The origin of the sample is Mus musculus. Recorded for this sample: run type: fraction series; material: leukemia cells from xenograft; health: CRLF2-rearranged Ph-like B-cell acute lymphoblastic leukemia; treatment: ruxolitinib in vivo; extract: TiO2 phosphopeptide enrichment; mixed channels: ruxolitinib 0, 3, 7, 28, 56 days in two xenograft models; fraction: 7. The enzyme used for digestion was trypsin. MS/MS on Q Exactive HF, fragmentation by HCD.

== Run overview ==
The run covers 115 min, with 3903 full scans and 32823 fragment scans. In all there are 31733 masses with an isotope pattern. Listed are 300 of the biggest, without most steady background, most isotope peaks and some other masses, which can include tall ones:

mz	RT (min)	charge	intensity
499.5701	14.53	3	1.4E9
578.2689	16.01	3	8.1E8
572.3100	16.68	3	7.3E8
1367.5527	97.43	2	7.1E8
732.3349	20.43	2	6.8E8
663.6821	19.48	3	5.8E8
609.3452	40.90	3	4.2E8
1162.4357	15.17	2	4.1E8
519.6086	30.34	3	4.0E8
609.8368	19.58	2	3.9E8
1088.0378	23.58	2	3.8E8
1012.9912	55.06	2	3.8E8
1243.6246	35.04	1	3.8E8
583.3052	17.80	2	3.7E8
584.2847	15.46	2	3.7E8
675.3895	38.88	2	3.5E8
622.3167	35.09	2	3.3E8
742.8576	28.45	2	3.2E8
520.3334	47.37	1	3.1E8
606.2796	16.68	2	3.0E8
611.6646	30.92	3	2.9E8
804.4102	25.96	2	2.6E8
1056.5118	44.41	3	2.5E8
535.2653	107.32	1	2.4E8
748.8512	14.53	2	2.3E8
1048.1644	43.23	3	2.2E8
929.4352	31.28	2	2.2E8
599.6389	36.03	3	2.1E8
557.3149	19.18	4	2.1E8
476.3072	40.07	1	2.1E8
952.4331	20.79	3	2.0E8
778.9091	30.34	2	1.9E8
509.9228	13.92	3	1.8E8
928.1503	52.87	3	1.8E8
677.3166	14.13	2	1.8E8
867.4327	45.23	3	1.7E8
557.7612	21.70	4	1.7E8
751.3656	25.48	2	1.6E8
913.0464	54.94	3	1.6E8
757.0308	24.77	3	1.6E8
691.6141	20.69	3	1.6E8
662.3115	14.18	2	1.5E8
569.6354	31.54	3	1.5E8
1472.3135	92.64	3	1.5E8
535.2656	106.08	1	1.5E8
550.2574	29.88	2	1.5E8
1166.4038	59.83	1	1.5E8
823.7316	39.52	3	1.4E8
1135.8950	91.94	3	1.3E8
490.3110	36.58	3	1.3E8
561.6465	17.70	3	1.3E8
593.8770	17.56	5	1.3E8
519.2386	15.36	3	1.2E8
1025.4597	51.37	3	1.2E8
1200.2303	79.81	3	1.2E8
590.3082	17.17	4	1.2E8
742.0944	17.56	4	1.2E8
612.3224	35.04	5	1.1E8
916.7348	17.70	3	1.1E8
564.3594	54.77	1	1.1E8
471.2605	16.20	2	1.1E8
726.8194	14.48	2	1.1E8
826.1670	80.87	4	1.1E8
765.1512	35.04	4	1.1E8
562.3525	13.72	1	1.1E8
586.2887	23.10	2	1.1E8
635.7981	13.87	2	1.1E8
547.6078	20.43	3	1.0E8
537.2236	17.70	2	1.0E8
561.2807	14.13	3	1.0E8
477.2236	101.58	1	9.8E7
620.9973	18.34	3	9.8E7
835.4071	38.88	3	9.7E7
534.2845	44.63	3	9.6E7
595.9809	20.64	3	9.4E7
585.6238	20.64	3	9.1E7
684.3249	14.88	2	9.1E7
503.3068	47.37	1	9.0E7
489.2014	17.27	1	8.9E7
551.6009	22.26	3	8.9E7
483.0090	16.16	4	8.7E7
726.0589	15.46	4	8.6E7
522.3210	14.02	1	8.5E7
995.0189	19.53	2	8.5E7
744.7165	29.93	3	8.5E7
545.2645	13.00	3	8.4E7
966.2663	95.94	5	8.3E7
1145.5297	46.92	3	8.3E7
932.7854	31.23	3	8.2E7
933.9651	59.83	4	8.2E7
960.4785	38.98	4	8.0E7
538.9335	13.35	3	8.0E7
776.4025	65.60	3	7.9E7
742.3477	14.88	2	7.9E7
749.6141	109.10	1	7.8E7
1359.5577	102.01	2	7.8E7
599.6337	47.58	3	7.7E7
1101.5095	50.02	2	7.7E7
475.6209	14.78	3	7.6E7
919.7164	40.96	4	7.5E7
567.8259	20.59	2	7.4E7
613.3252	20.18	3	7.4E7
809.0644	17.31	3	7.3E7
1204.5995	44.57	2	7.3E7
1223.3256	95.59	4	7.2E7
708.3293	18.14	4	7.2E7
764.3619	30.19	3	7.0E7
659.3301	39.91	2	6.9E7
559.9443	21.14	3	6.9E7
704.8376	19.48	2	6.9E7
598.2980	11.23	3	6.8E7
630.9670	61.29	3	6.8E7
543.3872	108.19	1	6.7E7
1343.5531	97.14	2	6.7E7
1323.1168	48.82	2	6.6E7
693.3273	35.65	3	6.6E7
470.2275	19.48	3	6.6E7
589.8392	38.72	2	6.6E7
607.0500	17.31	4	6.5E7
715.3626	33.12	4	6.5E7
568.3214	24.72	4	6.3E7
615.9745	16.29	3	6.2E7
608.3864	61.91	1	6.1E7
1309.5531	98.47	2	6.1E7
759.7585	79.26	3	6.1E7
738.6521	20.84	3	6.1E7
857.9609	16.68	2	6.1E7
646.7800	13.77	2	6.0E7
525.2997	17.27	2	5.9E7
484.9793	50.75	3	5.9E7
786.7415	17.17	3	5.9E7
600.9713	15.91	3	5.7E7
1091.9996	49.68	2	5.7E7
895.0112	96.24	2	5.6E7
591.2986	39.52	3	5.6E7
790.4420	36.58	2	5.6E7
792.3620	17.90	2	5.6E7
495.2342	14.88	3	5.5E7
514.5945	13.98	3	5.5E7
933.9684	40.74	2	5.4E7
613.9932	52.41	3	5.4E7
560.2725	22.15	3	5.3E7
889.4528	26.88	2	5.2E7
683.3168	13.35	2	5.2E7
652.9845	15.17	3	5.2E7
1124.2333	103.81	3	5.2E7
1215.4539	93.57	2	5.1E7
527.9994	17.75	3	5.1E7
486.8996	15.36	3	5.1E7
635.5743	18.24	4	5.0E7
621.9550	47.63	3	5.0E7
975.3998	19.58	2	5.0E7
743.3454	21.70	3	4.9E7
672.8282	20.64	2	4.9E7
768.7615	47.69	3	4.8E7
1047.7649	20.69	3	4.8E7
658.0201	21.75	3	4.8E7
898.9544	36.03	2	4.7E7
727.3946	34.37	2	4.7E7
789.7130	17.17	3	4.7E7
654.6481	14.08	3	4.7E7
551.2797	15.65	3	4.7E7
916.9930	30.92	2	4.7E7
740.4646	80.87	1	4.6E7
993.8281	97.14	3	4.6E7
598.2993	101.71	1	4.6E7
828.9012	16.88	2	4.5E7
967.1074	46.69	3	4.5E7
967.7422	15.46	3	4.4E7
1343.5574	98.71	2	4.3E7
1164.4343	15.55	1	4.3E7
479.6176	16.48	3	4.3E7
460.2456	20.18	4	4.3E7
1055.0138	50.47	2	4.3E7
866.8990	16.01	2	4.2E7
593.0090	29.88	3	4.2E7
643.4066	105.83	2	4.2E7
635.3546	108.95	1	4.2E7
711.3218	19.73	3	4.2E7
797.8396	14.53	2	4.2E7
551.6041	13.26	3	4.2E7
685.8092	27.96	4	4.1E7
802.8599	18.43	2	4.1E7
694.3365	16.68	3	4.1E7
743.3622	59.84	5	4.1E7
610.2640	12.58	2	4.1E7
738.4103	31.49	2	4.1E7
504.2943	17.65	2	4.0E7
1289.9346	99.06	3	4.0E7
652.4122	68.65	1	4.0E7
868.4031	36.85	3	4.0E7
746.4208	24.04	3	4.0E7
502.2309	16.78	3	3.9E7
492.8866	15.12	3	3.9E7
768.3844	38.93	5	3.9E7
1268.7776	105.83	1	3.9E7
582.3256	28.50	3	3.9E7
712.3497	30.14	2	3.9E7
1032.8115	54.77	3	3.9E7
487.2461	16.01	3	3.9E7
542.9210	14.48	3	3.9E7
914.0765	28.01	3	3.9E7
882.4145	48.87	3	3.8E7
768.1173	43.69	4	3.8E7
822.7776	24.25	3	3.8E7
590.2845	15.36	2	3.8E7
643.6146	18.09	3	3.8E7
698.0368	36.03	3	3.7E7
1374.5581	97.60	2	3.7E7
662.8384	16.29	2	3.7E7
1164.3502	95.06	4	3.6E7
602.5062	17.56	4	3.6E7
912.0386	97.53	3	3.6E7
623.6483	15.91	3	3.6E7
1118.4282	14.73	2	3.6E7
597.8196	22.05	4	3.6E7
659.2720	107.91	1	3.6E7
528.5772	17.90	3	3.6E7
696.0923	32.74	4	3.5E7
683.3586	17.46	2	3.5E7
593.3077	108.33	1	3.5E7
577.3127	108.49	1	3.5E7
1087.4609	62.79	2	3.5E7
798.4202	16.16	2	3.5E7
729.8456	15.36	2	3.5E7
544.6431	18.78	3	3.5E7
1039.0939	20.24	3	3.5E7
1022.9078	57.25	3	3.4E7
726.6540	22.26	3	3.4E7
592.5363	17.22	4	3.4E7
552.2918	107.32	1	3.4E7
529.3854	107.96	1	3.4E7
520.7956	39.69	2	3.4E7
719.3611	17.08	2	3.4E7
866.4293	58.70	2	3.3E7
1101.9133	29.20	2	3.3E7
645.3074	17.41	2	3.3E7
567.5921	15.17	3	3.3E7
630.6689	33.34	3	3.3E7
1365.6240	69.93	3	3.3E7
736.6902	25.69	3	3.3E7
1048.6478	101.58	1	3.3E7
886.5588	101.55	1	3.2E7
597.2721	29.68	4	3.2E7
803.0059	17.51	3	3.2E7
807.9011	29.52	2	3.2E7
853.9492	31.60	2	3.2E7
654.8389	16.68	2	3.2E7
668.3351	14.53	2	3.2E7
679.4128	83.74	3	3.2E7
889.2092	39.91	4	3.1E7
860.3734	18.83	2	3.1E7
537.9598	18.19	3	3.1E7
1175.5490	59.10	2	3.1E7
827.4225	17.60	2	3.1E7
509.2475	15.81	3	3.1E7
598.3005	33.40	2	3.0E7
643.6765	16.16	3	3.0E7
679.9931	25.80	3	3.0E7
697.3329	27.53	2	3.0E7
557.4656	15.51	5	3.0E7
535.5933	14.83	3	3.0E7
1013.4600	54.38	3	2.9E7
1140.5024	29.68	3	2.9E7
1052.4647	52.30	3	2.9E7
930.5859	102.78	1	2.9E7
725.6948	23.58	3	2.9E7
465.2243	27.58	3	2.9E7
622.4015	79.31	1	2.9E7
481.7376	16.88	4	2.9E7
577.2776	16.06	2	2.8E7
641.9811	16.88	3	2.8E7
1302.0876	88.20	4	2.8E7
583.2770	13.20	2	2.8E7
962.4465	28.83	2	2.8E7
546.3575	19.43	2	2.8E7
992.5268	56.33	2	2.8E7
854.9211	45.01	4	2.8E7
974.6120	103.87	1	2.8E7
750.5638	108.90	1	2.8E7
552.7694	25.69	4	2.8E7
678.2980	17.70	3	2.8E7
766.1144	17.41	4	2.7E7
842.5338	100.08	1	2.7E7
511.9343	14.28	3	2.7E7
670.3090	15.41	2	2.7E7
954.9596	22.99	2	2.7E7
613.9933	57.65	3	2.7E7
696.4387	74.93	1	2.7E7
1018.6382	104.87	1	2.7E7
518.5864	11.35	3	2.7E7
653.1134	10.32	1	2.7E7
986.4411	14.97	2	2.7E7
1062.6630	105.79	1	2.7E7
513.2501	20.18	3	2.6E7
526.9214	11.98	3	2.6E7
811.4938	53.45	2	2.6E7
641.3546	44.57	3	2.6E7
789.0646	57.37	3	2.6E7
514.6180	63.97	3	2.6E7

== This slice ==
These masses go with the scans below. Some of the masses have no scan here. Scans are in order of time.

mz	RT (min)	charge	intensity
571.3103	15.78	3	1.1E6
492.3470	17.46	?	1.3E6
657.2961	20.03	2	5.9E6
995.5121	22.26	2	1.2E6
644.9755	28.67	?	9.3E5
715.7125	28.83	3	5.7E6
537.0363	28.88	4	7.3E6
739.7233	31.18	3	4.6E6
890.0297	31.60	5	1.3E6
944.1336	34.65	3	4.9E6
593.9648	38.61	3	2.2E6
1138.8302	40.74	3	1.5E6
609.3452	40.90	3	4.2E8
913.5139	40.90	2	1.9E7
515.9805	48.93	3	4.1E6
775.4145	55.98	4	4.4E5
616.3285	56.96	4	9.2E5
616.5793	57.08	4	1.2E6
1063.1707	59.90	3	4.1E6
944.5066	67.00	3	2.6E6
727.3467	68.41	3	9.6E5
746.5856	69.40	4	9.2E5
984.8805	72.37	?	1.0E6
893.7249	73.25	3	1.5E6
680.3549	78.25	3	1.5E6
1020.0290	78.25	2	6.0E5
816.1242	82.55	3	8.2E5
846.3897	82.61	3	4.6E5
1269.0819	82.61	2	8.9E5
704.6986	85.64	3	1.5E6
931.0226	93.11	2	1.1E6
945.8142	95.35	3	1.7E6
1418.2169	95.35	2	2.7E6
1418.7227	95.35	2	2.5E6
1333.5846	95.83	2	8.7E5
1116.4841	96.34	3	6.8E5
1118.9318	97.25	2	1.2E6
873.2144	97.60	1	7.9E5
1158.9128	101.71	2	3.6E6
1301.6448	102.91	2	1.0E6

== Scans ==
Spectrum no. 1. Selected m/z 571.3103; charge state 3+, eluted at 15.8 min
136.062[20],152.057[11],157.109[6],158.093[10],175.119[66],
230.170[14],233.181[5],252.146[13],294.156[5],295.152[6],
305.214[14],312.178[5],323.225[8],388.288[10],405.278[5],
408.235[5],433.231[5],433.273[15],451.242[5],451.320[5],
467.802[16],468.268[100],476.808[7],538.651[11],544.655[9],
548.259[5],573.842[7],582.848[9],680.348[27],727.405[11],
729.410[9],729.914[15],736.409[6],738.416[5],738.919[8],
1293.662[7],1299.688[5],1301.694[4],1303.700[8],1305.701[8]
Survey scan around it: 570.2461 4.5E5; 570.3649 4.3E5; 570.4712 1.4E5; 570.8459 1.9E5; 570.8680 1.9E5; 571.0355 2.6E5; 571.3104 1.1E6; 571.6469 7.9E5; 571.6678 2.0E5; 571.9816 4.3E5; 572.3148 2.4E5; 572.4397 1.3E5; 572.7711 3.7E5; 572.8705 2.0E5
Match: (+304.21)-QK(+304.21)S(+79.97)PDGVHR (secure, 99%)
Fragment matches: {"y1-H2O": 157.109, "y1-NH3": 158.093, "y1": 175.119, "internal GVH": 294.156, "y2-NH3": 295.152, "cleaved tag": 305.214, "y2": 312.178, "a1": 405.278, "b1": 433.273, "y4-NH3": 451.242, "b3-H3PO4 2+": 467.802, "y4": 468.268, "p-H3PO4 3+": 538.651, "b5-H3PO4 2+": 573.842, "y6": 680.348}

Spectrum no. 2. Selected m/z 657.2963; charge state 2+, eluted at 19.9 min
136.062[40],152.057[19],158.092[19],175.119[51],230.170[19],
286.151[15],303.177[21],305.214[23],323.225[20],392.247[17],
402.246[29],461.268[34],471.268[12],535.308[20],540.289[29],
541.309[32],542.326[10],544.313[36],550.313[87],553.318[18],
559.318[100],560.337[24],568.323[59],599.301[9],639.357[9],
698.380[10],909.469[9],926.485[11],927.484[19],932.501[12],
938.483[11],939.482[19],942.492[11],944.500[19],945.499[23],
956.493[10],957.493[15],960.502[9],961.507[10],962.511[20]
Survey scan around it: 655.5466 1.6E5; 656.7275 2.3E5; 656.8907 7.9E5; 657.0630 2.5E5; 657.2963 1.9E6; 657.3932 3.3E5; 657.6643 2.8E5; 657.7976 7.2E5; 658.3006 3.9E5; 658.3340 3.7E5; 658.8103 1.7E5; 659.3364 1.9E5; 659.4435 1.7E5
Match: (+304.21)-SS(+79.97)VSS(+79.97)VGAR (favoured, 80%); or (+304.21)-SS(+79.97)VS(+79.97)SVGAR (outside chance, 5%); or (+304.21)-SSVS(+79.97)S(+79.97)VGAR (outside chance, 5%)
The fragments leave the site open.
Fragment matches (top candidate): {"y1-NH3": 158.092, "y1": 175.119, "y3-NH3": 286.151, "y3": 303.177, "cleaved tag": 305.214, "b1": 392.247, "y4": 402.246, "b2-H3PO4": 461.268, "y5-H3PO4": 471.268, "b3-H3PO4": 560.337}

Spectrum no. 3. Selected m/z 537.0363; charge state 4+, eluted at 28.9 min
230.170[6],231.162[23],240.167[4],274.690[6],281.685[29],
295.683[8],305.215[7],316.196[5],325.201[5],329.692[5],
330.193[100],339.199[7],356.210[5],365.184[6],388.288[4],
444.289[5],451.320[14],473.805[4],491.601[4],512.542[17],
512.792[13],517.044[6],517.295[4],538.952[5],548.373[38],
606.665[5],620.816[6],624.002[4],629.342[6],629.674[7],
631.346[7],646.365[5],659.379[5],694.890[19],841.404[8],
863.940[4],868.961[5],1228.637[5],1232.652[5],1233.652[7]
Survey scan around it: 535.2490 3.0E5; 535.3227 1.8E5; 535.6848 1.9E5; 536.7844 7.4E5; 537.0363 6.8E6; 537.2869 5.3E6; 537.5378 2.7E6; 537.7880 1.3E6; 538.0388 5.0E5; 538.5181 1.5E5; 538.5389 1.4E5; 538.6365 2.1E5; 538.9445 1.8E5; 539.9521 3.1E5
Match: (+304.21)-RES(+79.97)PSEERLEPK(+304.21) (secure, 99%)
Fragment matches: {"b1 2+": 231.162, "y2 2+": 274.690, "b2 2+": 295.683, "cleaved tag": 305.215, "b3-H3PO4 2+": 330.193, "y1": 451.320, "y5 2+": 473.805, "p-H3PO4 4+": 512.542, "p-H3PO4 4+ M+1": 512.792, "y2": 548.373, "y8 2+": 646.365, "b3-H3PO4": 659.379, "y9 2+": 694.890}

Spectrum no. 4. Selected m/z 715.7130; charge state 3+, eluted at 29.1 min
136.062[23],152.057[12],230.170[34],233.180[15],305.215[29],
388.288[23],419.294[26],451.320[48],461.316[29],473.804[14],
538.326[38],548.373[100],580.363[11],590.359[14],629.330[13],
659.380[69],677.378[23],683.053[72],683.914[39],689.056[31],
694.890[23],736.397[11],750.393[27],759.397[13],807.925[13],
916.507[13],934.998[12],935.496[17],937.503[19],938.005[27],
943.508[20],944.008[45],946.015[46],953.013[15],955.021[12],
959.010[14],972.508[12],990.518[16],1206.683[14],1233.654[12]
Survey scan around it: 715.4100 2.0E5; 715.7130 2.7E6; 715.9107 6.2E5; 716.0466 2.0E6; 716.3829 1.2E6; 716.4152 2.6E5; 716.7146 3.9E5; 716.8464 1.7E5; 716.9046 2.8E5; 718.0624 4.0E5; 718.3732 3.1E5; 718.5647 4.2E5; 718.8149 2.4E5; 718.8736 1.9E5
The same neutral mass as scan 3, in a different charge state and at about the same time. Shared peaks include scan 3's y1, y2, y5 2+ and y9 2+.
Match: (+304.21)-RES(+79.97)PSEERLEPK(+304.21) (probable, 95%)
Fragment matches: {"cleaved tag": 305.215, "y1": 451.320, "b1": 461.316, "y5 2+": 473.804, "y6 2+": 538.326, "y2": 548.373, "b2": 590.359, "b8-H3PO4 2+": 629.330, "b3-H3PO4": 659.380, "p-H3PO4 3+": 683.053, "y9 2+": 694.890, "b10-H3PO4 2+": 750.393, "b6-H3PO4": 972.508}

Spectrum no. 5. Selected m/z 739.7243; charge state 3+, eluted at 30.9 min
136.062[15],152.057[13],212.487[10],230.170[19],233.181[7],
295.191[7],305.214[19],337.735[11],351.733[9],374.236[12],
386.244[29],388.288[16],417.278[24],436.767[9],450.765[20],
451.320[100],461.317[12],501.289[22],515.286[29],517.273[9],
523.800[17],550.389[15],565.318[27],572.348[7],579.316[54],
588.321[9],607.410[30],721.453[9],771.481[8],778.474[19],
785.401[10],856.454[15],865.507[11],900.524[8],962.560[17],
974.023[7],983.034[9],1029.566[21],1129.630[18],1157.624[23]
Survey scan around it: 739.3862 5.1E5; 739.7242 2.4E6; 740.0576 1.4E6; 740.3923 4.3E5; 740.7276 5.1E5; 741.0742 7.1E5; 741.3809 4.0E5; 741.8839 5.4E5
Match: (+304.21)-RQLS(+79.97)EEQPSGNGVK(+304.21) (secure, 99%)
Fragment matches: {"b2 2+": 295.191, "cleaved tag": 305.214, "b3 2+": 351.733, "b4-H3PO4 2+": 386.244, "b5-H3PO4 2+": 450.765, "y1": 451.320, "b1": 461.317, "b6-H3PO4 2+": 515.286, "y2": 550.389, "b2-NH3": 572.348, "b7-H3PO4 2+": 579.316, "y3": 607.410, "y4": 721.453, "b4-H3PO4": 771.481, "y5": 778.474, "b12-H3PO4 2+": 785.401, "y6": 865.507, "b5-H3PO4": 900.524, "y7": 962.560, "b6-H3PO4": 1029.566, "b7-H3PO4": 1157.624}

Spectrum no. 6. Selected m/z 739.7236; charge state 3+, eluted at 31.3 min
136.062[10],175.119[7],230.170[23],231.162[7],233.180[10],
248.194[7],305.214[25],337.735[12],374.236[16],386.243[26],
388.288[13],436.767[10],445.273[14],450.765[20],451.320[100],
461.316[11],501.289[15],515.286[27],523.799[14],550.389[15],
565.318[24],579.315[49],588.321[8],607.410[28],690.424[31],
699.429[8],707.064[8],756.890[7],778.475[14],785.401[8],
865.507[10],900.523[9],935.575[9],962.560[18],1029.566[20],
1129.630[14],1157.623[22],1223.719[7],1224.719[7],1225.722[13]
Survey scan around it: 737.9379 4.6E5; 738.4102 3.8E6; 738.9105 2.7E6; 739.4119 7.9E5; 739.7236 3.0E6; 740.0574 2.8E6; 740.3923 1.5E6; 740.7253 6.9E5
The same precursor as scan 5 and at about the same time. Recurring here: that scan's b1, y1, y2, y3, y5, y6 and y7.
Match: (+304.21)-RQLS(+79.97)EEQPSGNGVK(+304.21) (secure, 99%)
Fragment matches: {"b1 2+": 231.162, "cleaved tag": 305.214, "b4-H3PO4 2+": 386.243, "b5-H3PO4 2+": 450.765, "y1": 451.320, "b1": 461.316, "b6-H3PO4 2+": 515.286, "y2": 550.389, "b7-H3PO4 2+": 579.315, "y3": 607.410, "p-H3PO4 3+": 707.064, "b11-H3PO4 2+": 756.890, "y5": 778.475, "b12-H3PO4 2+": 785.401, "y6": 865.507, "b5-H3PO4": 900.523, "y7": 962.560, "b6-H3PO4": 1029.566, "b7-H3PO4": 1157.623}

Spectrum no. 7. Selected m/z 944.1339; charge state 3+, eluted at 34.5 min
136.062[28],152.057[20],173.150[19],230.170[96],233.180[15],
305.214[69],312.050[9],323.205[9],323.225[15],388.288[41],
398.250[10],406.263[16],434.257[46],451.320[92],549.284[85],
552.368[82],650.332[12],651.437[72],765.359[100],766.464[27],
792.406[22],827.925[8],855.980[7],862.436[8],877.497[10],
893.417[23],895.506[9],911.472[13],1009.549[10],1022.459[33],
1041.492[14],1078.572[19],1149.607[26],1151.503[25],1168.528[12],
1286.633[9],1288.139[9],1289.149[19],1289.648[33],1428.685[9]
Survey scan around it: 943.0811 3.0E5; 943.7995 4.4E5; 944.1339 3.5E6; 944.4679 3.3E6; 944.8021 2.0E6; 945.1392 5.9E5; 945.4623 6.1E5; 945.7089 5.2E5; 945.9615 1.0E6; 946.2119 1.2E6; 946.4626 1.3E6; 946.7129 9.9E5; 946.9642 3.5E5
Match: (+304.21)-EDTDQEEK(+304.21)AS(+79.97)NEDVTK(+304.21) (secure, 99%)
Fragment matches: {"cleaved tag": 305.214, "a1": 406.263, "b1": 434.257, "y1": 451.320, "b2": 549.284, "y2": 552.368, "b3": 650.332, "y3": 651.437, "b4": 765.359, "y4": 766.464, "b8 2+": 792.406, "b9 2+": 827.925, "y10-H3PO4 2+": 855.980, "b10-H3PO4 2+": 862.436, "y5-H2O": 877.497, "b5": 893.417, "y5": 895.506, "p-H3PO4 3+": 911.472, "y6": 1009.549, "b6": 1022.459, "b13-H3PO4 2+": 1041.492, "y7-H3PO4": 1078.572, "y8-H3PO4": 1149.607, "b7": 1151.503}

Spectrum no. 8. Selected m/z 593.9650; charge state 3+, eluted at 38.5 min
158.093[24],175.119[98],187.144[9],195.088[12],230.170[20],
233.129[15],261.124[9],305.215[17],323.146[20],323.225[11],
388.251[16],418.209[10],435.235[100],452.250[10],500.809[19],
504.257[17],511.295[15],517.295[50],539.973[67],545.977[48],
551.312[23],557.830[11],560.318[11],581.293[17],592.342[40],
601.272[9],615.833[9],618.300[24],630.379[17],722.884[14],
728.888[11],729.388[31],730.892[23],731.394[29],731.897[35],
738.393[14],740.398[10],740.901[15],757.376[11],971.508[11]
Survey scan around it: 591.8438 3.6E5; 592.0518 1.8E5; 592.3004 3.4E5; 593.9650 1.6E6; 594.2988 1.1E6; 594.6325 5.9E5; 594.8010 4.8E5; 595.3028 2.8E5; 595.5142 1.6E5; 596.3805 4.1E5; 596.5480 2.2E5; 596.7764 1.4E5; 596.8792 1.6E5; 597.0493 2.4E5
Match: (+304.21)-M(+15.99)EITIRNS(+79.97)PYR (secure, 98%)
Fragment matches: {"y1-NH3": 158.093, "y1": 175.119, "cleaved tag": 305.215, "y3-NH3": 418.209, "y3": 435.235, "b1": 452.250, "y4-H3PO4": 504.257, "b2-CH4SO": 517.295, "y9-H3PO4 2+": 551.312, "b2": 581.293, "y10-H3PO4 2+": 615.833, "y5-H3PO4": 618.300, "b3-CH4SO": 630.379}

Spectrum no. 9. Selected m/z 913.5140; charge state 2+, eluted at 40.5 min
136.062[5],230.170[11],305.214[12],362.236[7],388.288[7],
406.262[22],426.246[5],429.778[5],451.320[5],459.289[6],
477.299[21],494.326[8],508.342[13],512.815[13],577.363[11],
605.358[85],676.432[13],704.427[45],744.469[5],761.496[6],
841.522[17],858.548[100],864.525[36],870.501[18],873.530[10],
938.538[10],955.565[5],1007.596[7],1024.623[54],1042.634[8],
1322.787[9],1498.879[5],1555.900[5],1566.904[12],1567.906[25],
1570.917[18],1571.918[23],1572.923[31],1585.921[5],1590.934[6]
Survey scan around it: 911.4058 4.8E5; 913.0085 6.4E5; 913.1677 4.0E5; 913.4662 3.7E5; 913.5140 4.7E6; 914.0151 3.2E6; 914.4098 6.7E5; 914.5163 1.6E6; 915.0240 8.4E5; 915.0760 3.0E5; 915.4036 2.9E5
Match: (+304.21)-TAQVPS(+79.97)PPRGK(+304.21) (secure, 99%)
Fragment matches: {"cleaved tag": 305.214, "b1": 406.262, "y5 2+": 429.778, "y1": 451.320, "b2-H2O": 459.289, "b2": 477.299, "y2": 508.342, "y7-H3PO4 2+": 512.815, "a3": 577.363, "b3": 605.358, "a4": 676.432, "b4": 704.427, "y4-NH3": 744.469, "y4": 761.496, "y5-NH3": 841.522, "y5": 858.548, "p-H3PO4 2+": 864.525, "b6-H3PO4": 870.501, "y7-H3PO4": 1024.623, "y10-H3PO4": 1322.787}

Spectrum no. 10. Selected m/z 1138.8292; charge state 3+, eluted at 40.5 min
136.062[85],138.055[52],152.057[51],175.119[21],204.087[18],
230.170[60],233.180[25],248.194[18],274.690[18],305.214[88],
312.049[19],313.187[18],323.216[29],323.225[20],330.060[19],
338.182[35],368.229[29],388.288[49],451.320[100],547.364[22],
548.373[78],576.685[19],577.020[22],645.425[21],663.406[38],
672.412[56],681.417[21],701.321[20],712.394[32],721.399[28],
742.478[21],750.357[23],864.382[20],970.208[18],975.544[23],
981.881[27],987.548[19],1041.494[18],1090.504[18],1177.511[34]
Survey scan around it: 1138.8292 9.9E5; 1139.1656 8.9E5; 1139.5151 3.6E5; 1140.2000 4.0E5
Match: (+304.21)-GFEEEHK(+304.21)DSDDDS(+79.97)S(+79.97)DDEQEK(+304.21) via the M+1 peak (outside chance, 25%); or (+304.21)-GFEEEHK(+304.21)DS(+79.97)DDDSS(+79.97)DDEQEK(+304.21) via the M+1 peak (outside chance, 20%); or (+304.21)-GFEEEHK(+304.21)DS(+79.97)DDDS(+79.97)SDDEQEK(+304.21) via the M+1 peak (outside chance, 15%); or (+304.21)-HSEPC(+57.02)YSSC(+57.02)LPSRC(+57.02)SSGSYNYC(+57.02)TPPR via the M+1 peak (outside chance, 15%)
Fragment matches (top candidate): {"cleaved tag": 305.214, "y1": 451.320, "b13-H3PO4 2+": 1041.494}

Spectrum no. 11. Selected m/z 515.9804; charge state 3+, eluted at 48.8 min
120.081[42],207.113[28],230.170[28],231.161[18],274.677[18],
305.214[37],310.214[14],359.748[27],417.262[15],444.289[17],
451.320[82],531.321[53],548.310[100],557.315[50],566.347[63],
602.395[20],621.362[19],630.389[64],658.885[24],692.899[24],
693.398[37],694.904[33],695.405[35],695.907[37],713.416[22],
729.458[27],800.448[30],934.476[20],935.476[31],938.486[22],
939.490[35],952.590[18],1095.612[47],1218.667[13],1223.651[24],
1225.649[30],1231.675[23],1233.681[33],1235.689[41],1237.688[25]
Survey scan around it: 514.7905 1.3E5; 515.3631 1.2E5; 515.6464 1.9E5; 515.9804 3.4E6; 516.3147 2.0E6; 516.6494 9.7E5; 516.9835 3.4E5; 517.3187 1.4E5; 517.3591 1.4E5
Match: (+304.21)-RSVVSFDK(+304.21) (secure, 99%)
Fragment matches: {"F immonium": 120.081, "b1 2+": 231.161, "b2 2+": 274.677, "cleaved tag": 305.214, "b5 2+": 417.262, "y1": 451.320, "b2-NH3": 531.321, "b7 2+": 548.310, "y2": 566.347, "b3-NH3": 630.389, "y3-H2O": 695.405, "y3": 713.416, "b4-NH3": 729.458, "y4": 800.448, "b7": 1095.612}

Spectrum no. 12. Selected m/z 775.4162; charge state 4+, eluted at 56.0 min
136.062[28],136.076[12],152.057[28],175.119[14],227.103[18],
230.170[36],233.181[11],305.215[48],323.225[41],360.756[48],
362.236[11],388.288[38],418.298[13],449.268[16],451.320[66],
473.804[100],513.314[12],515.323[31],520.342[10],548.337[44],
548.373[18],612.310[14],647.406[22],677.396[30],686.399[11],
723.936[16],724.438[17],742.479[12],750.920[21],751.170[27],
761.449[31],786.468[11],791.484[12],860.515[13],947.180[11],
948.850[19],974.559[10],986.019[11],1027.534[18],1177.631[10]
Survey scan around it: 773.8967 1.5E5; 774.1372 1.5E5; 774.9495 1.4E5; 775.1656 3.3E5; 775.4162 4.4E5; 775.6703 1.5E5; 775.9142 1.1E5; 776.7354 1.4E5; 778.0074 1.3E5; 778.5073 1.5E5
Match: (+304.21)-GSVVNVNPTNTRPQSDT(+79.97)PEIRK(+304.21) via the M+1 peak (secure, 98%)
Fragment matches: {"internal PE": 227.103, "cleaved tag": 305.215, "y3 2+": 360.756, "b1": 362.236, "b2": 449.268, "y1": 451.320, "y5 2+": 473.804, "y6-H3PO4 2+": 515.323, "a3": 520.342, "b3": 548.337, "b4": 647.406, "b5": 761.449, "b6": 860.515, "b7": 974.559, "b16 2+": 986.019, "b17-H3PO4 2+": 1027.534}

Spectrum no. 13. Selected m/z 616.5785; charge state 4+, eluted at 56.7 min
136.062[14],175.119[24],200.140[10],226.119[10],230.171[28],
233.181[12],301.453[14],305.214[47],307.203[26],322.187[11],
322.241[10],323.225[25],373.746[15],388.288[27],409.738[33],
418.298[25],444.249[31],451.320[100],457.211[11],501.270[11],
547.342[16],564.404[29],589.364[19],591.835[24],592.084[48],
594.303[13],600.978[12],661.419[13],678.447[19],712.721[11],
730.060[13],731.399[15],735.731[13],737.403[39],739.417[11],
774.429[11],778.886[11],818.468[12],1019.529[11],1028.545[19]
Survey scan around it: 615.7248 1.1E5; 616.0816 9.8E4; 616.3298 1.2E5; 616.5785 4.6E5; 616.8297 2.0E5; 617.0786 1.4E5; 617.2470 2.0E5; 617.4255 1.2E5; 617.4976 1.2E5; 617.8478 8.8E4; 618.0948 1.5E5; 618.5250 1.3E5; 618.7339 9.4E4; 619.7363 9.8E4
Match: (+304.21)-LERDS(+79.97)NADRETINLK(+304.21) via the M+1 peak (probable, 95%)
Fragment matches: {"cleaved tag": 305.214, "b4 2+": 409.738, "b1": 418.298, "b5-H3PO4 2+": 444.249, "y1": 451.320, "b6-H3PO4 2+": 501.270, "b2": 547.342, "y2": 564.404, "y7 2+": 589.364, "p-H3PO4 4+": 591.835, "p-H3PO4 4+ M+1": 592.084, "b8-H3PO4 2+": 594.303, "y3-NH3": 661.419, "y3": 678.447, "y10 2+": 739.417, "b4": 818.468}

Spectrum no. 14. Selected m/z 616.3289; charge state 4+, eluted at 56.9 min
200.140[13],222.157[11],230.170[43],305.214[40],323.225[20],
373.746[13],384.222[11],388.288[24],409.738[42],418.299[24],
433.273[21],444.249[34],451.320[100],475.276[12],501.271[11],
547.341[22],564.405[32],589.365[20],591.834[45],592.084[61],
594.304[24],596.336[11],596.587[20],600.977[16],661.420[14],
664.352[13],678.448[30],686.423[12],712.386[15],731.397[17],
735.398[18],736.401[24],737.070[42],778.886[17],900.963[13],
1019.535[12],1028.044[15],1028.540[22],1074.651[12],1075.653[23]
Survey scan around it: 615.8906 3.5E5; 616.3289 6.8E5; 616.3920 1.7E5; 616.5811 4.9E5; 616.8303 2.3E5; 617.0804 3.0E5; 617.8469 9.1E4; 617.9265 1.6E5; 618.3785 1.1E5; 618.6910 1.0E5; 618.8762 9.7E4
Match: (+304.21)-LERDS(+79.97)NADRETINLK(+304.21) (secure, 99%)
Fragment matches: {"cleaved tag": 305.214, "b4 2+": 409.738, "b1": 418.299, "b5-H3PO4 2+": 444.249, "y1": 451.320, "b6-H3PO4 2+": 501.271, "b2": 547.341, "y2": 564.405, "y7 2+": 589.365, "p-H3PO4 4+": 591.834, "p-H3PO4 4+ M+1": 592.084, "b8-H3PO4 2+": 594.304, "y3-NH3": 661.420, "y3": 678.448, "b13-H3PO4 2+": 900.963}

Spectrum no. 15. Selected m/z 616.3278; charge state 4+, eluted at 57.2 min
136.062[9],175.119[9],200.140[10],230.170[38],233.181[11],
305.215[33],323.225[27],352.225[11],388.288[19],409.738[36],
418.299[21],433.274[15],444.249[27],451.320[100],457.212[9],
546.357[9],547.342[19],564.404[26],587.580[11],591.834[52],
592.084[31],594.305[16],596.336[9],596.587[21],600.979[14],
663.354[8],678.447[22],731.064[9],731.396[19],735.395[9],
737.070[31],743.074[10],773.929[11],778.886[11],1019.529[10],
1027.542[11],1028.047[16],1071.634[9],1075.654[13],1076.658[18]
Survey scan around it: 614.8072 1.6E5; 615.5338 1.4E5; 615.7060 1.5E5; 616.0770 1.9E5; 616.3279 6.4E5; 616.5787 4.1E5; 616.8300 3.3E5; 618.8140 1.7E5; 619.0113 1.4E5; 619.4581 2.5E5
Same precursor as scan 14 and at about the same time. Shared peaks include that scan's b1, b2, b4 2+, y1, y2 and y3.
Match: (+304.21)-LERDS(+79.97)NADRETINLK(+304.21) (secure, 98%)
Fragment matches: {"cleaved tag": 305.215, "b3 2+": 352.225, "b4 2+": 409.738, "b1": 418.299, "b5-H3PO4 2+": 444.249, "y1": 451.320, "internal NADR": 457.212, "b2": 547.342, "y2": 564.404, "p-H3PO4 4+": 591.834, "p-H3PO4 4+ M+1": 592.084, "b8-H3PO4 2+": 594.305, "y3": 678.447, "y11-H3PO4 2+": 773.929}

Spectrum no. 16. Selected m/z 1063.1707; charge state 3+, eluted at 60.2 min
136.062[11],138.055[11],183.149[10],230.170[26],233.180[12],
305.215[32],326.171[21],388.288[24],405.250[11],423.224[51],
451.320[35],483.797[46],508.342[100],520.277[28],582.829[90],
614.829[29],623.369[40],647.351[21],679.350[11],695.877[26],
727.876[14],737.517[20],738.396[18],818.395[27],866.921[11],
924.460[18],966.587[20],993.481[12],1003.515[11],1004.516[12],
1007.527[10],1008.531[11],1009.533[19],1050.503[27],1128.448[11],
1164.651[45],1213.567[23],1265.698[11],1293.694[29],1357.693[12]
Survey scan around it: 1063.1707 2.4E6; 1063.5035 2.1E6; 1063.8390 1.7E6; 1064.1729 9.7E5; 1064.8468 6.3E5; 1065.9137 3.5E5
Match: (+304.21)-K(+304.21)NDM(+15.99)DEPPPLDYGS(+79.97)GEDDGK(+304.21) (secure, 99%)
Fragment matches: {"cleaved tag": 305.215, "internal PLD": 326.171, "internal PPPL": 405.250, "internal PPLD": 423.224, "y1": 451.320, "b3 2+": 483.797, "y2": 508.342, "internal PPPLD": 520.277, "b5 2+": 614.829, "y3": 623.369, "b6 2+": 679.350, "b7 2+": 727.876, "b1": 737.517, "y4": 738.396, "y13-H3PO4 2+": 818.395, "y14-H3PO4 2+": 866.921, "y6": 924.460, "b3": 966.587, "y7-H3PO4": 993.481, "y8-H3PO4": 1050.503, "b5-CH4SO": 1164.651, "y9-H3PO4": 1213.567, "b6-CH4SO": 1293.694, "b6": 1357.693}

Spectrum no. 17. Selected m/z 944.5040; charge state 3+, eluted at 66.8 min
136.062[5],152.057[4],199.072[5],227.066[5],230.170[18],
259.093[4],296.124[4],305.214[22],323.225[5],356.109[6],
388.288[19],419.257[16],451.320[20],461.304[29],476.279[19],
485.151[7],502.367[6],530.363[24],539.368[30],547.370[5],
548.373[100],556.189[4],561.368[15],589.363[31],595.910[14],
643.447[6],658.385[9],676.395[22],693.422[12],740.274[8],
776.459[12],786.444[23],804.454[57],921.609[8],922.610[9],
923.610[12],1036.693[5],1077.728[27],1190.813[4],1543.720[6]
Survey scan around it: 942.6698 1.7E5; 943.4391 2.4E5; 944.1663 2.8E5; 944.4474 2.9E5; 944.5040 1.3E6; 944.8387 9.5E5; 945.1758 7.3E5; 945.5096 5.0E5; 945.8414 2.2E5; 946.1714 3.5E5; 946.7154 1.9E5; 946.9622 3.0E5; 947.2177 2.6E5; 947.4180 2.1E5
Match: (+304.21)-NGLSQPS(+79.97)EEEADIPK(+304.21)PK(+304.21) (secure, 99%)
Fragment matches: {"internal EE": 259.093, "cleaved tag": 305.214, "b1": 419.257, "y1": 451.320, "b2": 476.279, "y2-H2O": 530.363, "y4 2+": 539.368, "y2": 548.373, "a3": 561.368, "b3": 589.363, "y5 2+": 595.910, "internal IPK(+304.21)": 643.447, "b4-H2O": 658.385, "b4": 676.395, "a5": 776.459, "b5-H2O": 786.444, "b5": 804.454, "y4": 1077.728, "y5": 1190.813, "b12-H3PO4": 1543.720}

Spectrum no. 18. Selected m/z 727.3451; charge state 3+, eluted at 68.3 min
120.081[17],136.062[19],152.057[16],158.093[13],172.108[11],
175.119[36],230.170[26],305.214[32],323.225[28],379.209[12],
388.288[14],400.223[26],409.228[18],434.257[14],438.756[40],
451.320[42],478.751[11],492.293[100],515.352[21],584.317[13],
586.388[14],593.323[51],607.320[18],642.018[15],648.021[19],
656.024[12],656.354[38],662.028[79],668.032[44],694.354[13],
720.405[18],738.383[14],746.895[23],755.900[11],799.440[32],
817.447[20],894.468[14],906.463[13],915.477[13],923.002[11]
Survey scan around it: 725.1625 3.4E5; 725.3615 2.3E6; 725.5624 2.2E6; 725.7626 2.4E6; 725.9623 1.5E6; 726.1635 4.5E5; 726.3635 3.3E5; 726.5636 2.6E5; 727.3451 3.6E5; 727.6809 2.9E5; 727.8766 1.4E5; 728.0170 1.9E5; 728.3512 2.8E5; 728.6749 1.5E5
Match: (+304.21)-ERAS(+79.97)S(+79.97)PPDRIDIFGR (secure, 99%)
Fragment matches: {"F immonium": 120.081, "y1-NH3": 158.093, "y1": 175.119, "cleaved tag": 305.214, "y3": 379.209, "b1": 434.257, "y7 2+": 438.756, "y4": 492.293, "y10-H2O 2+": 584.317, "y10 2+": 593.323, "y5": 607.320, "internal PPDRID": 694.354, "y6": 720.405}

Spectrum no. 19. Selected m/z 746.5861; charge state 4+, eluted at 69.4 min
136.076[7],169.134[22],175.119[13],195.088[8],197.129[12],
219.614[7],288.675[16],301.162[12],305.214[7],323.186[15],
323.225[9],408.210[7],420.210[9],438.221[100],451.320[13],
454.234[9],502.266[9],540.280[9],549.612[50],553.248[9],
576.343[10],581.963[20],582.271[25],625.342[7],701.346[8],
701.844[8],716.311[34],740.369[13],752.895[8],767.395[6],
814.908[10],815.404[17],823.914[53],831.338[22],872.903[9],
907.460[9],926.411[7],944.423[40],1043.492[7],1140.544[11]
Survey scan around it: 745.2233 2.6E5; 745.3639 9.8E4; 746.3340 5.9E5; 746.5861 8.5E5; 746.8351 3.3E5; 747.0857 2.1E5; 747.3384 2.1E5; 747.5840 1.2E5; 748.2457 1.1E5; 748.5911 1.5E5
Match: (+304.21)-RDS(+79.97)FDDRGPSLNPVLDYDHGS(+79.97)R via the M+1 peak (probable, 90%)
Fragment matches: {"Y immonium": 136.076, "internal PV-CO": 169.134, "y1": 175.119, "internal HG": 195.088, "internal PV": 197.129, "y4-H3PO4 2+": 219.614, "b2 2+": 288.675, "y3-H3PO4": 301.162, "cleaved tag": 305.214, "b3-H3PO4 2+": 323.186, "y4-H3PO4": 438.221, "b5-H3PO4 2+": 454.234, "y5-H3PO4": 553.248, "b2": 576.343, "b12 3+": 582.271, "y6-H3PO4": 716.311, "b12-H3PO4 2+": 823.914, "y7-H3PO4": 831.338, "b12 2+": 872.903, "b5-H3PO4": 907.460, "y8-H3PO4": 944.423, "y9-H3PO4": 1043.492, "y10-H3PO4": 1140.544}

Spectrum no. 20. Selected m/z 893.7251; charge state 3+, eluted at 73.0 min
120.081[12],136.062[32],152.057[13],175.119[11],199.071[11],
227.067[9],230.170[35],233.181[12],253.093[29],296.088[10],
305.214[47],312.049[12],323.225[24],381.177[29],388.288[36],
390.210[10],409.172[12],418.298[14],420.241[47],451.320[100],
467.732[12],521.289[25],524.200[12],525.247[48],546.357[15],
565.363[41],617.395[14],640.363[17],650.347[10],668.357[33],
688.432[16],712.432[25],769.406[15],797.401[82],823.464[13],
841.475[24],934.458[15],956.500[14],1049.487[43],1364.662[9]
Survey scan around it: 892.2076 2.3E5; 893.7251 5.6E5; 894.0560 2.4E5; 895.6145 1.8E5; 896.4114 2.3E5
Match: (+304.21)-DTFEHDPS(+79.97)ES(+79.97)IDEFNK(+304.21) via the M+1 peak (secure, 99%)
Fragment matches: {"F immonium": 120.081, "internal HD": 253.093, "cleaved tag": 305.214, "b1": 420.241, "y1": 451.320, "b5 2+": 467.732, "b2": 521.289, "b6 2+": 525.247, "y2": 565.363, "a3": 640.363, "b3-H2O": 650.347, "b3": 668.357, "y3": 712.432, "a4": 769.406, "b4": 797.401, "y4-H2O": 823.464, "y4": 841.475, "b5": 934.458, "y5": 956.500, "b6": 1049.487}

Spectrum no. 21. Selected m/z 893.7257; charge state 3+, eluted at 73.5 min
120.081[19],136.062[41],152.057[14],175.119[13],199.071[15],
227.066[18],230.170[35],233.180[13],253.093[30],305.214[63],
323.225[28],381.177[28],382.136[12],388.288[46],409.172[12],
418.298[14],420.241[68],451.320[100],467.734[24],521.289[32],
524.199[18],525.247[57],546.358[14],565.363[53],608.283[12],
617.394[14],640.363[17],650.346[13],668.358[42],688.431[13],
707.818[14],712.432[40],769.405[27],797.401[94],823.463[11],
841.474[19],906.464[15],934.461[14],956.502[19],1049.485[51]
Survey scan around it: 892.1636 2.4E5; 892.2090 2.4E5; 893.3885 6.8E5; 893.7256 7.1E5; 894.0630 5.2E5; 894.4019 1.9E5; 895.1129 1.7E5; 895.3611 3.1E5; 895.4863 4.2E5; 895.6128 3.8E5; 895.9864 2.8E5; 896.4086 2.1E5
Match: (+304.21)-DTFEHDPS(+79.97)ES(+79.97)IDEFNK(+304.21) via the M+1 peak (secure, 99%)
Fragment matches: {"F immonium": 120.081, "internal HD": 253.093, "cleaved tag": 305.214, "internal EHD": 382.136, "b1": 420.241, "y1": 451.320, "b5 2+": 467.734, "b2": 521.289, "b6 2+": 525.247, "y2": 565.363, "b8-H3PO4 2+": 608.283, "a3": 640.363, "b3-H2O": 650.346, "b3": 668.358, "y3": 712.432, "a4": 769.405, "b4": 797.401, "y4-H2O": 823.463, "y4": 841.474, "a5": 906.464, "b5": 934.461, "y5": 956.502, "b6": 1049.485}

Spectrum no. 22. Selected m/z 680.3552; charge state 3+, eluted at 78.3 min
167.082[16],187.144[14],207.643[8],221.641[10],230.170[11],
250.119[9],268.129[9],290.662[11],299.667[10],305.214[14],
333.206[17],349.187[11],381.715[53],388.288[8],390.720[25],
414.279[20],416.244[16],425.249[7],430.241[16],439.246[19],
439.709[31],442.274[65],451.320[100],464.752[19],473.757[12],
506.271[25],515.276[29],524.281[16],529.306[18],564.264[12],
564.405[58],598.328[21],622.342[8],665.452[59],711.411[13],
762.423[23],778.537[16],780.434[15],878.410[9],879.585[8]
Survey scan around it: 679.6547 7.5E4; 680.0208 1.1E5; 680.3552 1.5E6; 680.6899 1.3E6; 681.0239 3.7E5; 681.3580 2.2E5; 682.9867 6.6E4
Match: (+304.21)-HSS(+79.97)IS(+79.97)PSTLTLK(+304.21) (probable, 95%)
Fragment matches: {"b1 2+": 221.641, "b3-H3PO4 2+": 299.667, "cleaved tag": 305.214, "a1": 414.279, "b5-H3PO4 2+": 439.709, "b1": 442.274, "y1": 451.320, "b2": 529.306, "y2": 564.405, "b3-H3PO4": 598.328, "y3": 665.452, "b4-H3PO4": 711.411, "y4": 778.537, "b5-H3PO4": 878.410, "y5": 879.585}

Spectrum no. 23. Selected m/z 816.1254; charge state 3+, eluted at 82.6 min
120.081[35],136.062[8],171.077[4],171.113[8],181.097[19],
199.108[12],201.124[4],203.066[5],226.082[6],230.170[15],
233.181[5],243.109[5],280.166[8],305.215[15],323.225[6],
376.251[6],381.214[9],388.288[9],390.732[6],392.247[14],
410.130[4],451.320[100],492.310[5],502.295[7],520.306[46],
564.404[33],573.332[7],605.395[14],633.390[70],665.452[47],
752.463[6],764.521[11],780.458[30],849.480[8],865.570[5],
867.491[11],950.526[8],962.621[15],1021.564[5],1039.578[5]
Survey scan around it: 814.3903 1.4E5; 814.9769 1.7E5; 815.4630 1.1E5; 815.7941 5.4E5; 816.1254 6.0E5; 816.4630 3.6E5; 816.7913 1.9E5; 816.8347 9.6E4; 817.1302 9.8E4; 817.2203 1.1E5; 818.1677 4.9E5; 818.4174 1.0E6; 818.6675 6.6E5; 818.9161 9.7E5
Match: no peptide assigned
A peptide near this m/z would explain some peaks: (+304.21)-SQIFSTASDNQPTVTIK(+304.21) (3+, m/z 815.79): y1 451.320, b2 520.306, y2 564.404, b3 633.390, y3 665.452, y4 764.521, b4 780.458, y5 865.570, b5 867.491, y6 962.621, b7 1039.578

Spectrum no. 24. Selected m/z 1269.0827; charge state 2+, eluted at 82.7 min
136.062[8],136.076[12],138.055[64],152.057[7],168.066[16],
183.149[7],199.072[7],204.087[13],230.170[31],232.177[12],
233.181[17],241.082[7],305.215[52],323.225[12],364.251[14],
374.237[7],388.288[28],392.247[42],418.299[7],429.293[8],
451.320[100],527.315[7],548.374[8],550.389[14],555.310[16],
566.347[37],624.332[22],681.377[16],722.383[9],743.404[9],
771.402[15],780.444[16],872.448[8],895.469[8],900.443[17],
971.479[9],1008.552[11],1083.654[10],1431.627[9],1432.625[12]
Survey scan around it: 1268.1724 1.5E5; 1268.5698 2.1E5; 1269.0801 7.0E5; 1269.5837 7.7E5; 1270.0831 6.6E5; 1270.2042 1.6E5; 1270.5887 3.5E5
Match: (+304.21)-SYS(+79.97)FEASEEDLDVDDK(+304.21) (secure, 98%)
Fragment matches: {"Y immonium": 136.076, "cleaved tag": 305.215, "a1": 364.251, "b1": 392.247, "y1": 451.320, "a2": 527.315, "b2": 555.310, "y2": 566.347, "b3-H3PO4": 624.332, "y3": 681.377, "b4-H3PO4": 771.402, "y4": 780.444, "y5": 895.469, "b5-H3PO4": 900.443, "b6-H3PO4": 971.479, "y6": 1008.552, "b10-H3PO4": 1431.627, "b10-H3PO4 M+1": 1432.625}

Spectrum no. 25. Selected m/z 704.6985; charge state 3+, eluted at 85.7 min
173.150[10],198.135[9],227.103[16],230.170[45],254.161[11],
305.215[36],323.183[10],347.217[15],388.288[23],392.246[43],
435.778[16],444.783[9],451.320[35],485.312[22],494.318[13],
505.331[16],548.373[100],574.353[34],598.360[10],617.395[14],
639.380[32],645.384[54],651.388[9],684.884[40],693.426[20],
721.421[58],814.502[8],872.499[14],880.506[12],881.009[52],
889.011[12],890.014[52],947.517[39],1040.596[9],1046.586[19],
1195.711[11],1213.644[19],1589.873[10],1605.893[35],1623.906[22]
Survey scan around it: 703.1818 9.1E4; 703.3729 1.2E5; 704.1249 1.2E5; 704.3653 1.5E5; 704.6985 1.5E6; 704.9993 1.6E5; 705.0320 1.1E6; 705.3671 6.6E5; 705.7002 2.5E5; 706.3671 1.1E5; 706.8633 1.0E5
Match: (+304.21)-SIS(+79.97)FPEVPRS(+79.97)PK(+304.21) (secure, 99%)
Fragment matches: {"internal PE": 227.103, "internal PR": 254.161, "cleaved tag": 305.215, "b1": 392.246, "y5-H3PO4 2+": 435.778, "y1": 451.320, "y6-H3PO4 2+": 485.312, "b2": 505.331, "y2": 548.373, "b3-H3PO4": 574.353, "y8-H3PO4 2+": 598.360, "y3-H3PO4": 617.395, "b4-H3PO4": 721.421, "b6-H3PO4": 947.517, "b7-H3PO4": 1046.586, "y8-H3PO4": 1195.711}

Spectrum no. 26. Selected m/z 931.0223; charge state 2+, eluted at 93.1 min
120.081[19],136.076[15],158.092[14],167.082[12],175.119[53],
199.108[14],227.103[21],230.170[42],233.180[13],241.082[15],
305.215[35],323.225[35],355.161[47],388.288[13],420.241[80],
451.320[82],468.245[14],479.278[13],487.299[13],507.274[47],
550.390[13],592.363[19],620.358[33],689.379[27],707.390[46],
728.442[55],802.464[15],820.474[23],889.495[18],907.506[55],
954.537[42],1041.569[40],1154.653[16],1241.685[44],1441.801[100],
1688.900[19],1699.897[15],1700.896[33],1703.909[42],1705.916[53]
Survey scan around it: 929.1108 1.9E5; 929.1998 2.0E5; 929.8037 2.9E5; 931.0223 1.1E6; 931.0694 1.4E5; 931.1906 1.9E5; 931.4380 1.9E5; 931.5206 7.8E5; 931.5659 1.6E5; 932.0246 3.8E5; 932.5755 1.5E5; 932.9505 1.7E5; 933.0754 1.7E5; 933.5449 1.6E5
Match: (+304.21)-DSISLSPEQLAQLR (secure, 99%)
Fragment matches: {"y1-NH3": 158.092, "y1": 175.119, "internal PE-CO": 199.108, "internal PE": 227.103, "cleaved tag": 305.215, "internal PEQ": 355.161, "b1": 420.241, "internal PEQL": 468.245, "a2": 479.278, "y4": 487.299, "b2": 507.274, "a3": 592.363, "b3": 620.358, "b4-H2O": 689.379, "b4": 707.390, "y6": 728.442, "b5-H2O": 802.464, "b5": 820.474, "b6-H2O": 889.495, "b6": 907.506, "y8": 954.537, "y9": 1041.569, "y10": 1154.653, "y11": 1241.685, "y13": 1441.801}

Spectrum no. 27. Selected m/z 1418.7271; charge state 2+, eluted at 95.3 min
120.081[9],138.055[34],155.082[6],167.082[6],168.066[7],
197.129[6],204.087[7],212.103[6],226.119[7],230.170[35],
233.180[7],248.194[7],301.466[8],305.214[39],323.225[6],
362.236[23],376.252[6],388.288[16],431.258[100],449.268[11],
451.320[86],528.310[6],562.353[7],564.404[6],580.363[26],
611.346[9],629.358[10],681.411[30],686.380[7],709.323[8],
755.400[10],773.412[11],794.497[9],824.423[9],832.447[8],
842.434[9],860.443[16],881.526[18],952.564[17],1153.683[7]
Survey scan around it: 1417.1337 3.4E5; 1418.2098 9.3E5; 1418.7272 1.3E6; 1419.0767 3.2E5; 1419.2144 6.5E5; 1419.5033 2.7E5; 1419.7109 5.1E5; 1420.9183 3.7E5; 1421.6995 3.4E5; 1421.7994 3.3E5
Match: (+304.21)-GS(+79.97)PTGSSPNNASELSLASLTEK(+304.21) via the M+1 peak (probable, 95%)
Fragment matches: {"internal PN": 212.103, "cleaved tag": 305.214, "b1": 362.236, "b2-H3PO4": 431.258, "y1": 451.320, "b3-H3PO4": 528.310, "y2-H2O": 562.353, "y2": 580.363, "b4-H3PO4": 629.358, "y3": 681.411, "b5-H3PO4": 686.380, "b4-H2O": 709.323, "b6-H3PO4": 773.412, "y4": 794.497, "b7-H3PO4": 860.443, "y5": 881.526, "y6": 952.564}

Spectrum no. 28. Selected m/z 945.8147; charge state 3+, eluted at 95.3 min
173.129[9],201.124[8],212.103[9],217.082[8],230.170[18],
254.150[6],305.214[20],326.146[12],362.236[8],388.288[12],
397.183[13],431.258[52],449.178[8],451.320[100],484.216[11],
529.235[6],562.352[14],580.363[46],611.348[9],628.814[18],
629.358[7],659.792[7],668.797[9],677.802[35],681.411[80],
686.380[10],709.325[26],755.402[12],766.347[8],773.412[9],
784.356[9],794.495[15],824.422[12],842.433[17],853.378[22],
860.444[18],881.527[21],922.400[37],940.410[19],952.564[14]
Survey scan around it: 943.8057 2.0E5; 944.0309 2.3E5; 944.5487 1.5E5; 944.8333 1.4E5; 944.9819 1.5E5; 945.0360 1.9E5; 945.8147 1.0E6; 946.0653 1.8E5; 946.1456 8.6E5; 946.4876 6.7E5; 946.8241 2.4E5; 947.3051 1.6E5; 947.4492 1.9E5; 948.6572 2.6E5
Match: (+304.21)-GS(+79.97)PTGSSPNNASELSLASLTEK(+304.21) (secure, 99%)
Fragment matches: {"internal LS-CO": 173.129, "internal LS": 201.124, "internal PN": 212.103, "internal SE": 217.082, "cleaved tag": 305.214, "internal PNN": 326.146, "b1": 362.236, "internal PNNA": 397.183, "b2-H3PO4": 431.258, "y1": 451.320, "internal PNNAS": 484.216, "b2": 529.235, "y2-H2O": 562.352, "y2": 580.363, "b4-H3PO4": 629.358, "y3": 681.411, "b5-H3PO4": 686.380, "b4-H2O": 709.325, "b5-H2O": 766.347, "b6-H3PO4": 773.412, "b5": 784.356, "y4": 794.495, "b6-H2O": 853.378, "b7-H3PO4": 860.444, "y5": 881.527, "b7-H2O": 940.410, "y6": 952.564}

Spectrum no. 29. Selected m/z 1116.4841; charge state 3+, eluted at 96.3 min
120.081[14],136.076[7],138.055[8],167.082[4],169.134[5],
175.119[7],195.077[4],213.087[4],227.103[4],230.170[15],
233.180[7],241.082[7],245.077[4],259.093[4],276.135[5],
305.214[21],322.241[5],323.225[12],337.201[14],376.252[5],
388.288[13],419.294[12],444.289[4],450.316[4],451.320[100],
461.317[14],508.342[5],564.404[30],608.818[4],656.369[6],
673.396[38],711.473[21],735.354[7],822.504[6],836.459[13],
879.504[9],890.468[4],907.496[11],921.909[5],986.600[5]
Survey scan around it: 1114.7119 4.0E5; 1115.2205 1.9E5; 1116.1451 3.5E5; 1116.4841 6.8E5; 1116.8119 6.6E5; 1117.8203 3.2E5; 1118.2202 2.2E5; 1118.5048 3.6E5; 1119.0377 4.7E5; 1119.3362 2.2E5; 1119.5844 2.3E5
Match: not identified

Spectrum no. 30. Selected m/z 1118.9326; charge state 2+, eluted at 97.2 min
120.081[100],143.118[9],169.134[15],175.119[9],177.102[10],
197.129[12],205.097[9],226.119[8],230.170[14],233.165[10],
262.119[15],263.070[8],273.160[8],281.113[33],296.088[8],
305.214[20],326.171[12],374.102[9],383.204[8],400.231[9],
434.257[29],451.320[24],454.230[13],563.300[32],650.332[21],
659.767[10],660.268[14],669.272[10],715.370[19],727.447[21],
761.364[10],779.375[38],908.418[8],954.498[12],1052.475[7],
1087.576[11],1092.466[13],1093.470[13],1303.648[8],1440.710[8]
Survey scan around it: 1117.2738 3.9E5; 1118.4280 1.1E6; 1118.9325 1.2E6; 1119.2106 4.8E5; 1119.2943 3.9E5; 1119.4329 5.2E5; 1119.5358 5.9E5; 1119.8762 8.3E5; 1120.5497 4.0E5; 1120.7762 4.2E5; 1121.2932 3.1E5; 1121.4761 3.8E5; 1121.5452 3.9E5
Match: (+304.21)-EESEES(+79.97)EDDM(+15.99)GFGLFD via the M+1 peak (favoured, 80%)
Fragment matches: {"F immonium": 120.081, "internal GF-CO": 177.102, "internal GF": 205.097, "internal GFG": 262.119, "internal DM(+15.99)": 263.070, "y2": 281.113, "cleaved tag": 305.214, "b1": 434.257, "b2": 563.300, "b3": 650.332, "b4-H2O": 761.364, "b4": 779.375, "b5": 908.418}

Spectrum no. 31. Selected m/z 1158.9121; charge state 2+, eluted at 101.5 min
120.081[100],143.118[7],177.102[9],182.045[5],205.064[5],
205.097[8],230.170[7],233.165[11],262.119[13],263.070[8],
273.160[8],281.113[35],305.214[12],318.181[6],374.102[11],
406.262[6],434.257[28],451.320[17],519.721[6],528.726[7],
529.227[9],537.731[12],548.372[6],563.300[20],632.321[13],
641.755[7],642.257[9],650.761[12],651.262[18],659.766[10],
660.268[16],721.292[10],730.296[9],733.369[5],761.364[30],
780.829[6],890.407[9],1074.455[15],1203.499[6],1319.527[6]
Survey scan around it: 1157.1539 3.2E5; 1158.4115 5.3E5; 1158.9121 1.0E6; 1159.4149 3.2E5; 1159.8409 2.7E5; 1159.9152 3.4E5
Match: (+304.21)-EES(+79.97)EES(+79.97)EDDM(+15.99)GFGLFD via the M+1 peak (probable, 90%)
Fragment matches: {"F immonium": 120.081, "internal GF-CO": 177.102, "internal M(+15.99)G": 205.064, "internal GF": 205.097, "internal GFG": 262.119, "internal DM(+15.99)": 263.070, "y2": 281.113, "cleaved tag": 305.214, "internal FGL": 318.181, "a1": 406.262, "b1": 434.257, "b2": 563.300, "b3-H3PO4": 632.321, "b3": 730.296, "b4-H3PO4": 761.364, "b5-H3PO4": 890.407}

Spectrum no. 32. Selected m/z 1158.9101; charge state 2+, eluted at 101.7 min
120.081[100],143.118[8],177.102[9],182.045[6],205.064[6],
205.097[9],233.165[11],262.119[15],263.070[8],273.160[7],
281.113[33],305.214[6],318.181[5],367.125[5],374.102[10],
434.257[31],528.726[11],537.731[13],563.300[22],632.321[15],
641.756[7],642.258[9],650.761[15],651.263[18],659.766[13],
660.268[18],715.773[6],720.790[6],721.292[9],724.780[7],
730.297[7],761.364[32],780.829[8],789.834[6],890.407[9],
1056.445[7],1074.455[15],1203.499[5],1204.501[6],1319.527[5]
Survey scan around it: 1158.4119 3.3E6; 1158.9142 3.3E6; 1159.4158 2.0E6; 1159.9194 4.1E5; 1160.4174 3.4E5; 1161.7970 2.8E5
Match: (+304.21)-EES(+79.97)EES(+79.97)EDDM(+15.99)GFGLFD via the M+1 peak (probable, 85%)
Fragment matches: {"F immonium": 120.081, "internal GF-CO": 177.102, "internal M(+15.99)G": 205.064, "internal GF": 205.097, "internal GFG": 262.119, "internal DM(+15.99)": 263.070, "y2": 281.113, "cleaved tag": 305.214, "internal FGL": 318.181, "b1": 434.257, "b2": 563.300, "b3-H3PO4": 632.321, "b3": 730.297, "b4-H3PO4": 761.364, "b5-H3PO4": 890.407}

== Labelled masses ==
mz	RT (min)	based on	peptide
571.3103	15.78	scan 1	(+304.21)-QK(+304.21)S(+79.97)PDGVHR
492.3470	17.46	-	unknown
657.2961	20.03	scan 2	(+304.21)-SS(+79.97)VSS(+79.97)VGAR (site uncertain)
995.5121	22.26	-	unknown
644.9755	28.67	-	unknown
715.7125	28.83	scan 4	(+304.21)-RES(+79.97)PSEERLEPK(+304.21)
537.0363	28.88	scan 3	(+304.21)-RES(+79.97)PSEERLEPK(+304.21)
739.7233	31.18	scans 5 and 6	(+304.21)-RQLS(+79.97)EEQPSGNGVK(+304.21)
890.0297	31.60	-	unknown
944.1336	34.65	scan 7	(+304.21)-EDTDQEEK(+304.21)AS(+79.97)NEDVTK(+304.21)
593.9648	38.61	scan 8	(+304.21)-M(+15.99)EITIRNS(+79.97)PYR
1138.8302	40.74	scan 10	(+304.21)-GFEEEHK(+304.21)DSDDDS(+79.97)S(+79.97)DDEQEK(+304.21) via the M+1 peak (only a guess)
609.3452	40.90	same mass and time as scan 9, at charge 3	(+304.21)-TAQVPS(+79.97)PPRGK(+304.21)
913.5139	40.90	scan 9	(+304.21)-TAQVPS(+79.97)PPRGK(+304.21)
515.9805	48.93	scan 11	(+304.21)-RSVVSFDK(+304.21)
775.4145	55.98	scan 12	(+304.21)-GSVVNVNPTNTRPQSDT(+79.97)PEIRK(+304.21) via the M+1 peak
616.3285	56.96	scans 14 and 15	(+304.21)-LERDS(+79.97)NADRETINLK(+304.21)
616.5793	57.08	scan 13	(+304.21)-LERDS(+79.97)NADRETINLK(+304.21) via the M+1 peak
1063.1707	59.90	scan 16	(+304.21)-K(+304.21)NDM(+15.99)DEPPPLDYGS(+79.97)GEDDGK(+304.21)
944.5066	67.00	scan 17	(+304.21)-NGLSQPS(+79.97)EEEADIPK(+304.21)PK(+304.21)
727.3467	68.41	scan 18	(+304.21)-ERAS(+79.97)S(+79.97)PPDRIDIFGR
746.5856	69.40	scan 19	(+304.21)-RDS(+79.97)FDDRGPSLNPVLDYDHGS(+79.97)R via the M+1 peak
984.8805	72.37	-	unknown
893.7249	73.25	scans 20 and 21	(+304.21)-DTFEHDPS(+79.97)ES(+79.97)IDEFNK(+304.21) via the M+1 peak
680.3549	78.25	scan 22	(+304.21)-HSS(+79.97)IS(+79.97)PSTLTLK(+304.21)
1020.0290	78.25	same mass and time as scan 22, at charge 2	(+304.21)-HSS(+79.97)IS(+79.97)PSTLTLK(+304.21)
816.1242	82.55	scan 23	unknown
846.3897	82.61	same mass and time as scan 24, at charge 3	(+304.21)-SYS(+79.97)FEASEEDLDVDDK(+304.21)
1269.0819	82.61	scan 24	(+304.21)-SYS(+79.97)FEASEEDLDVDDK(+304.21)
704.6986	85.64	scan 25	(+304.21)-SIS(+79.97)FPEVPRS(+79.97)PK(+304.21)
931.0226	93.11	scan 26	(+304.21)-DSISLSPEQLAQLR
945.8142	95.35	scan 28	(+304.21)-GS(+79.97)PTGSSPNNASELSLASLTEK(+304.21)
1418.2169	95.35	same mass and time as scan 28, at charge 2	(+304.21)-GS(+79.97)PTGSSPNNASELSLASLTEK(+304.21)
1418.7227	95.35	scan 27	(+304.21)-GS(+79.97)PTGSSPNNASELSLASLTEK(+304.21) via the M+1 peak
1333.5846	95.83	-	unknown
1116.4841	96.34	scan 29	unknown
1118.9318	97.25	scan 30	(+304.21)-EESEES(+79.97)EDDM(+15.99)GFGLFD via the M+1 peak (uncertain)
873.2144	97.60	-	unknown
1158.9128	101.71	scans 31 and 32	(+304.21)-EES(+79.97)EES(+79.97)EDDM(+15.99)GFGLFD via the M+1 peak
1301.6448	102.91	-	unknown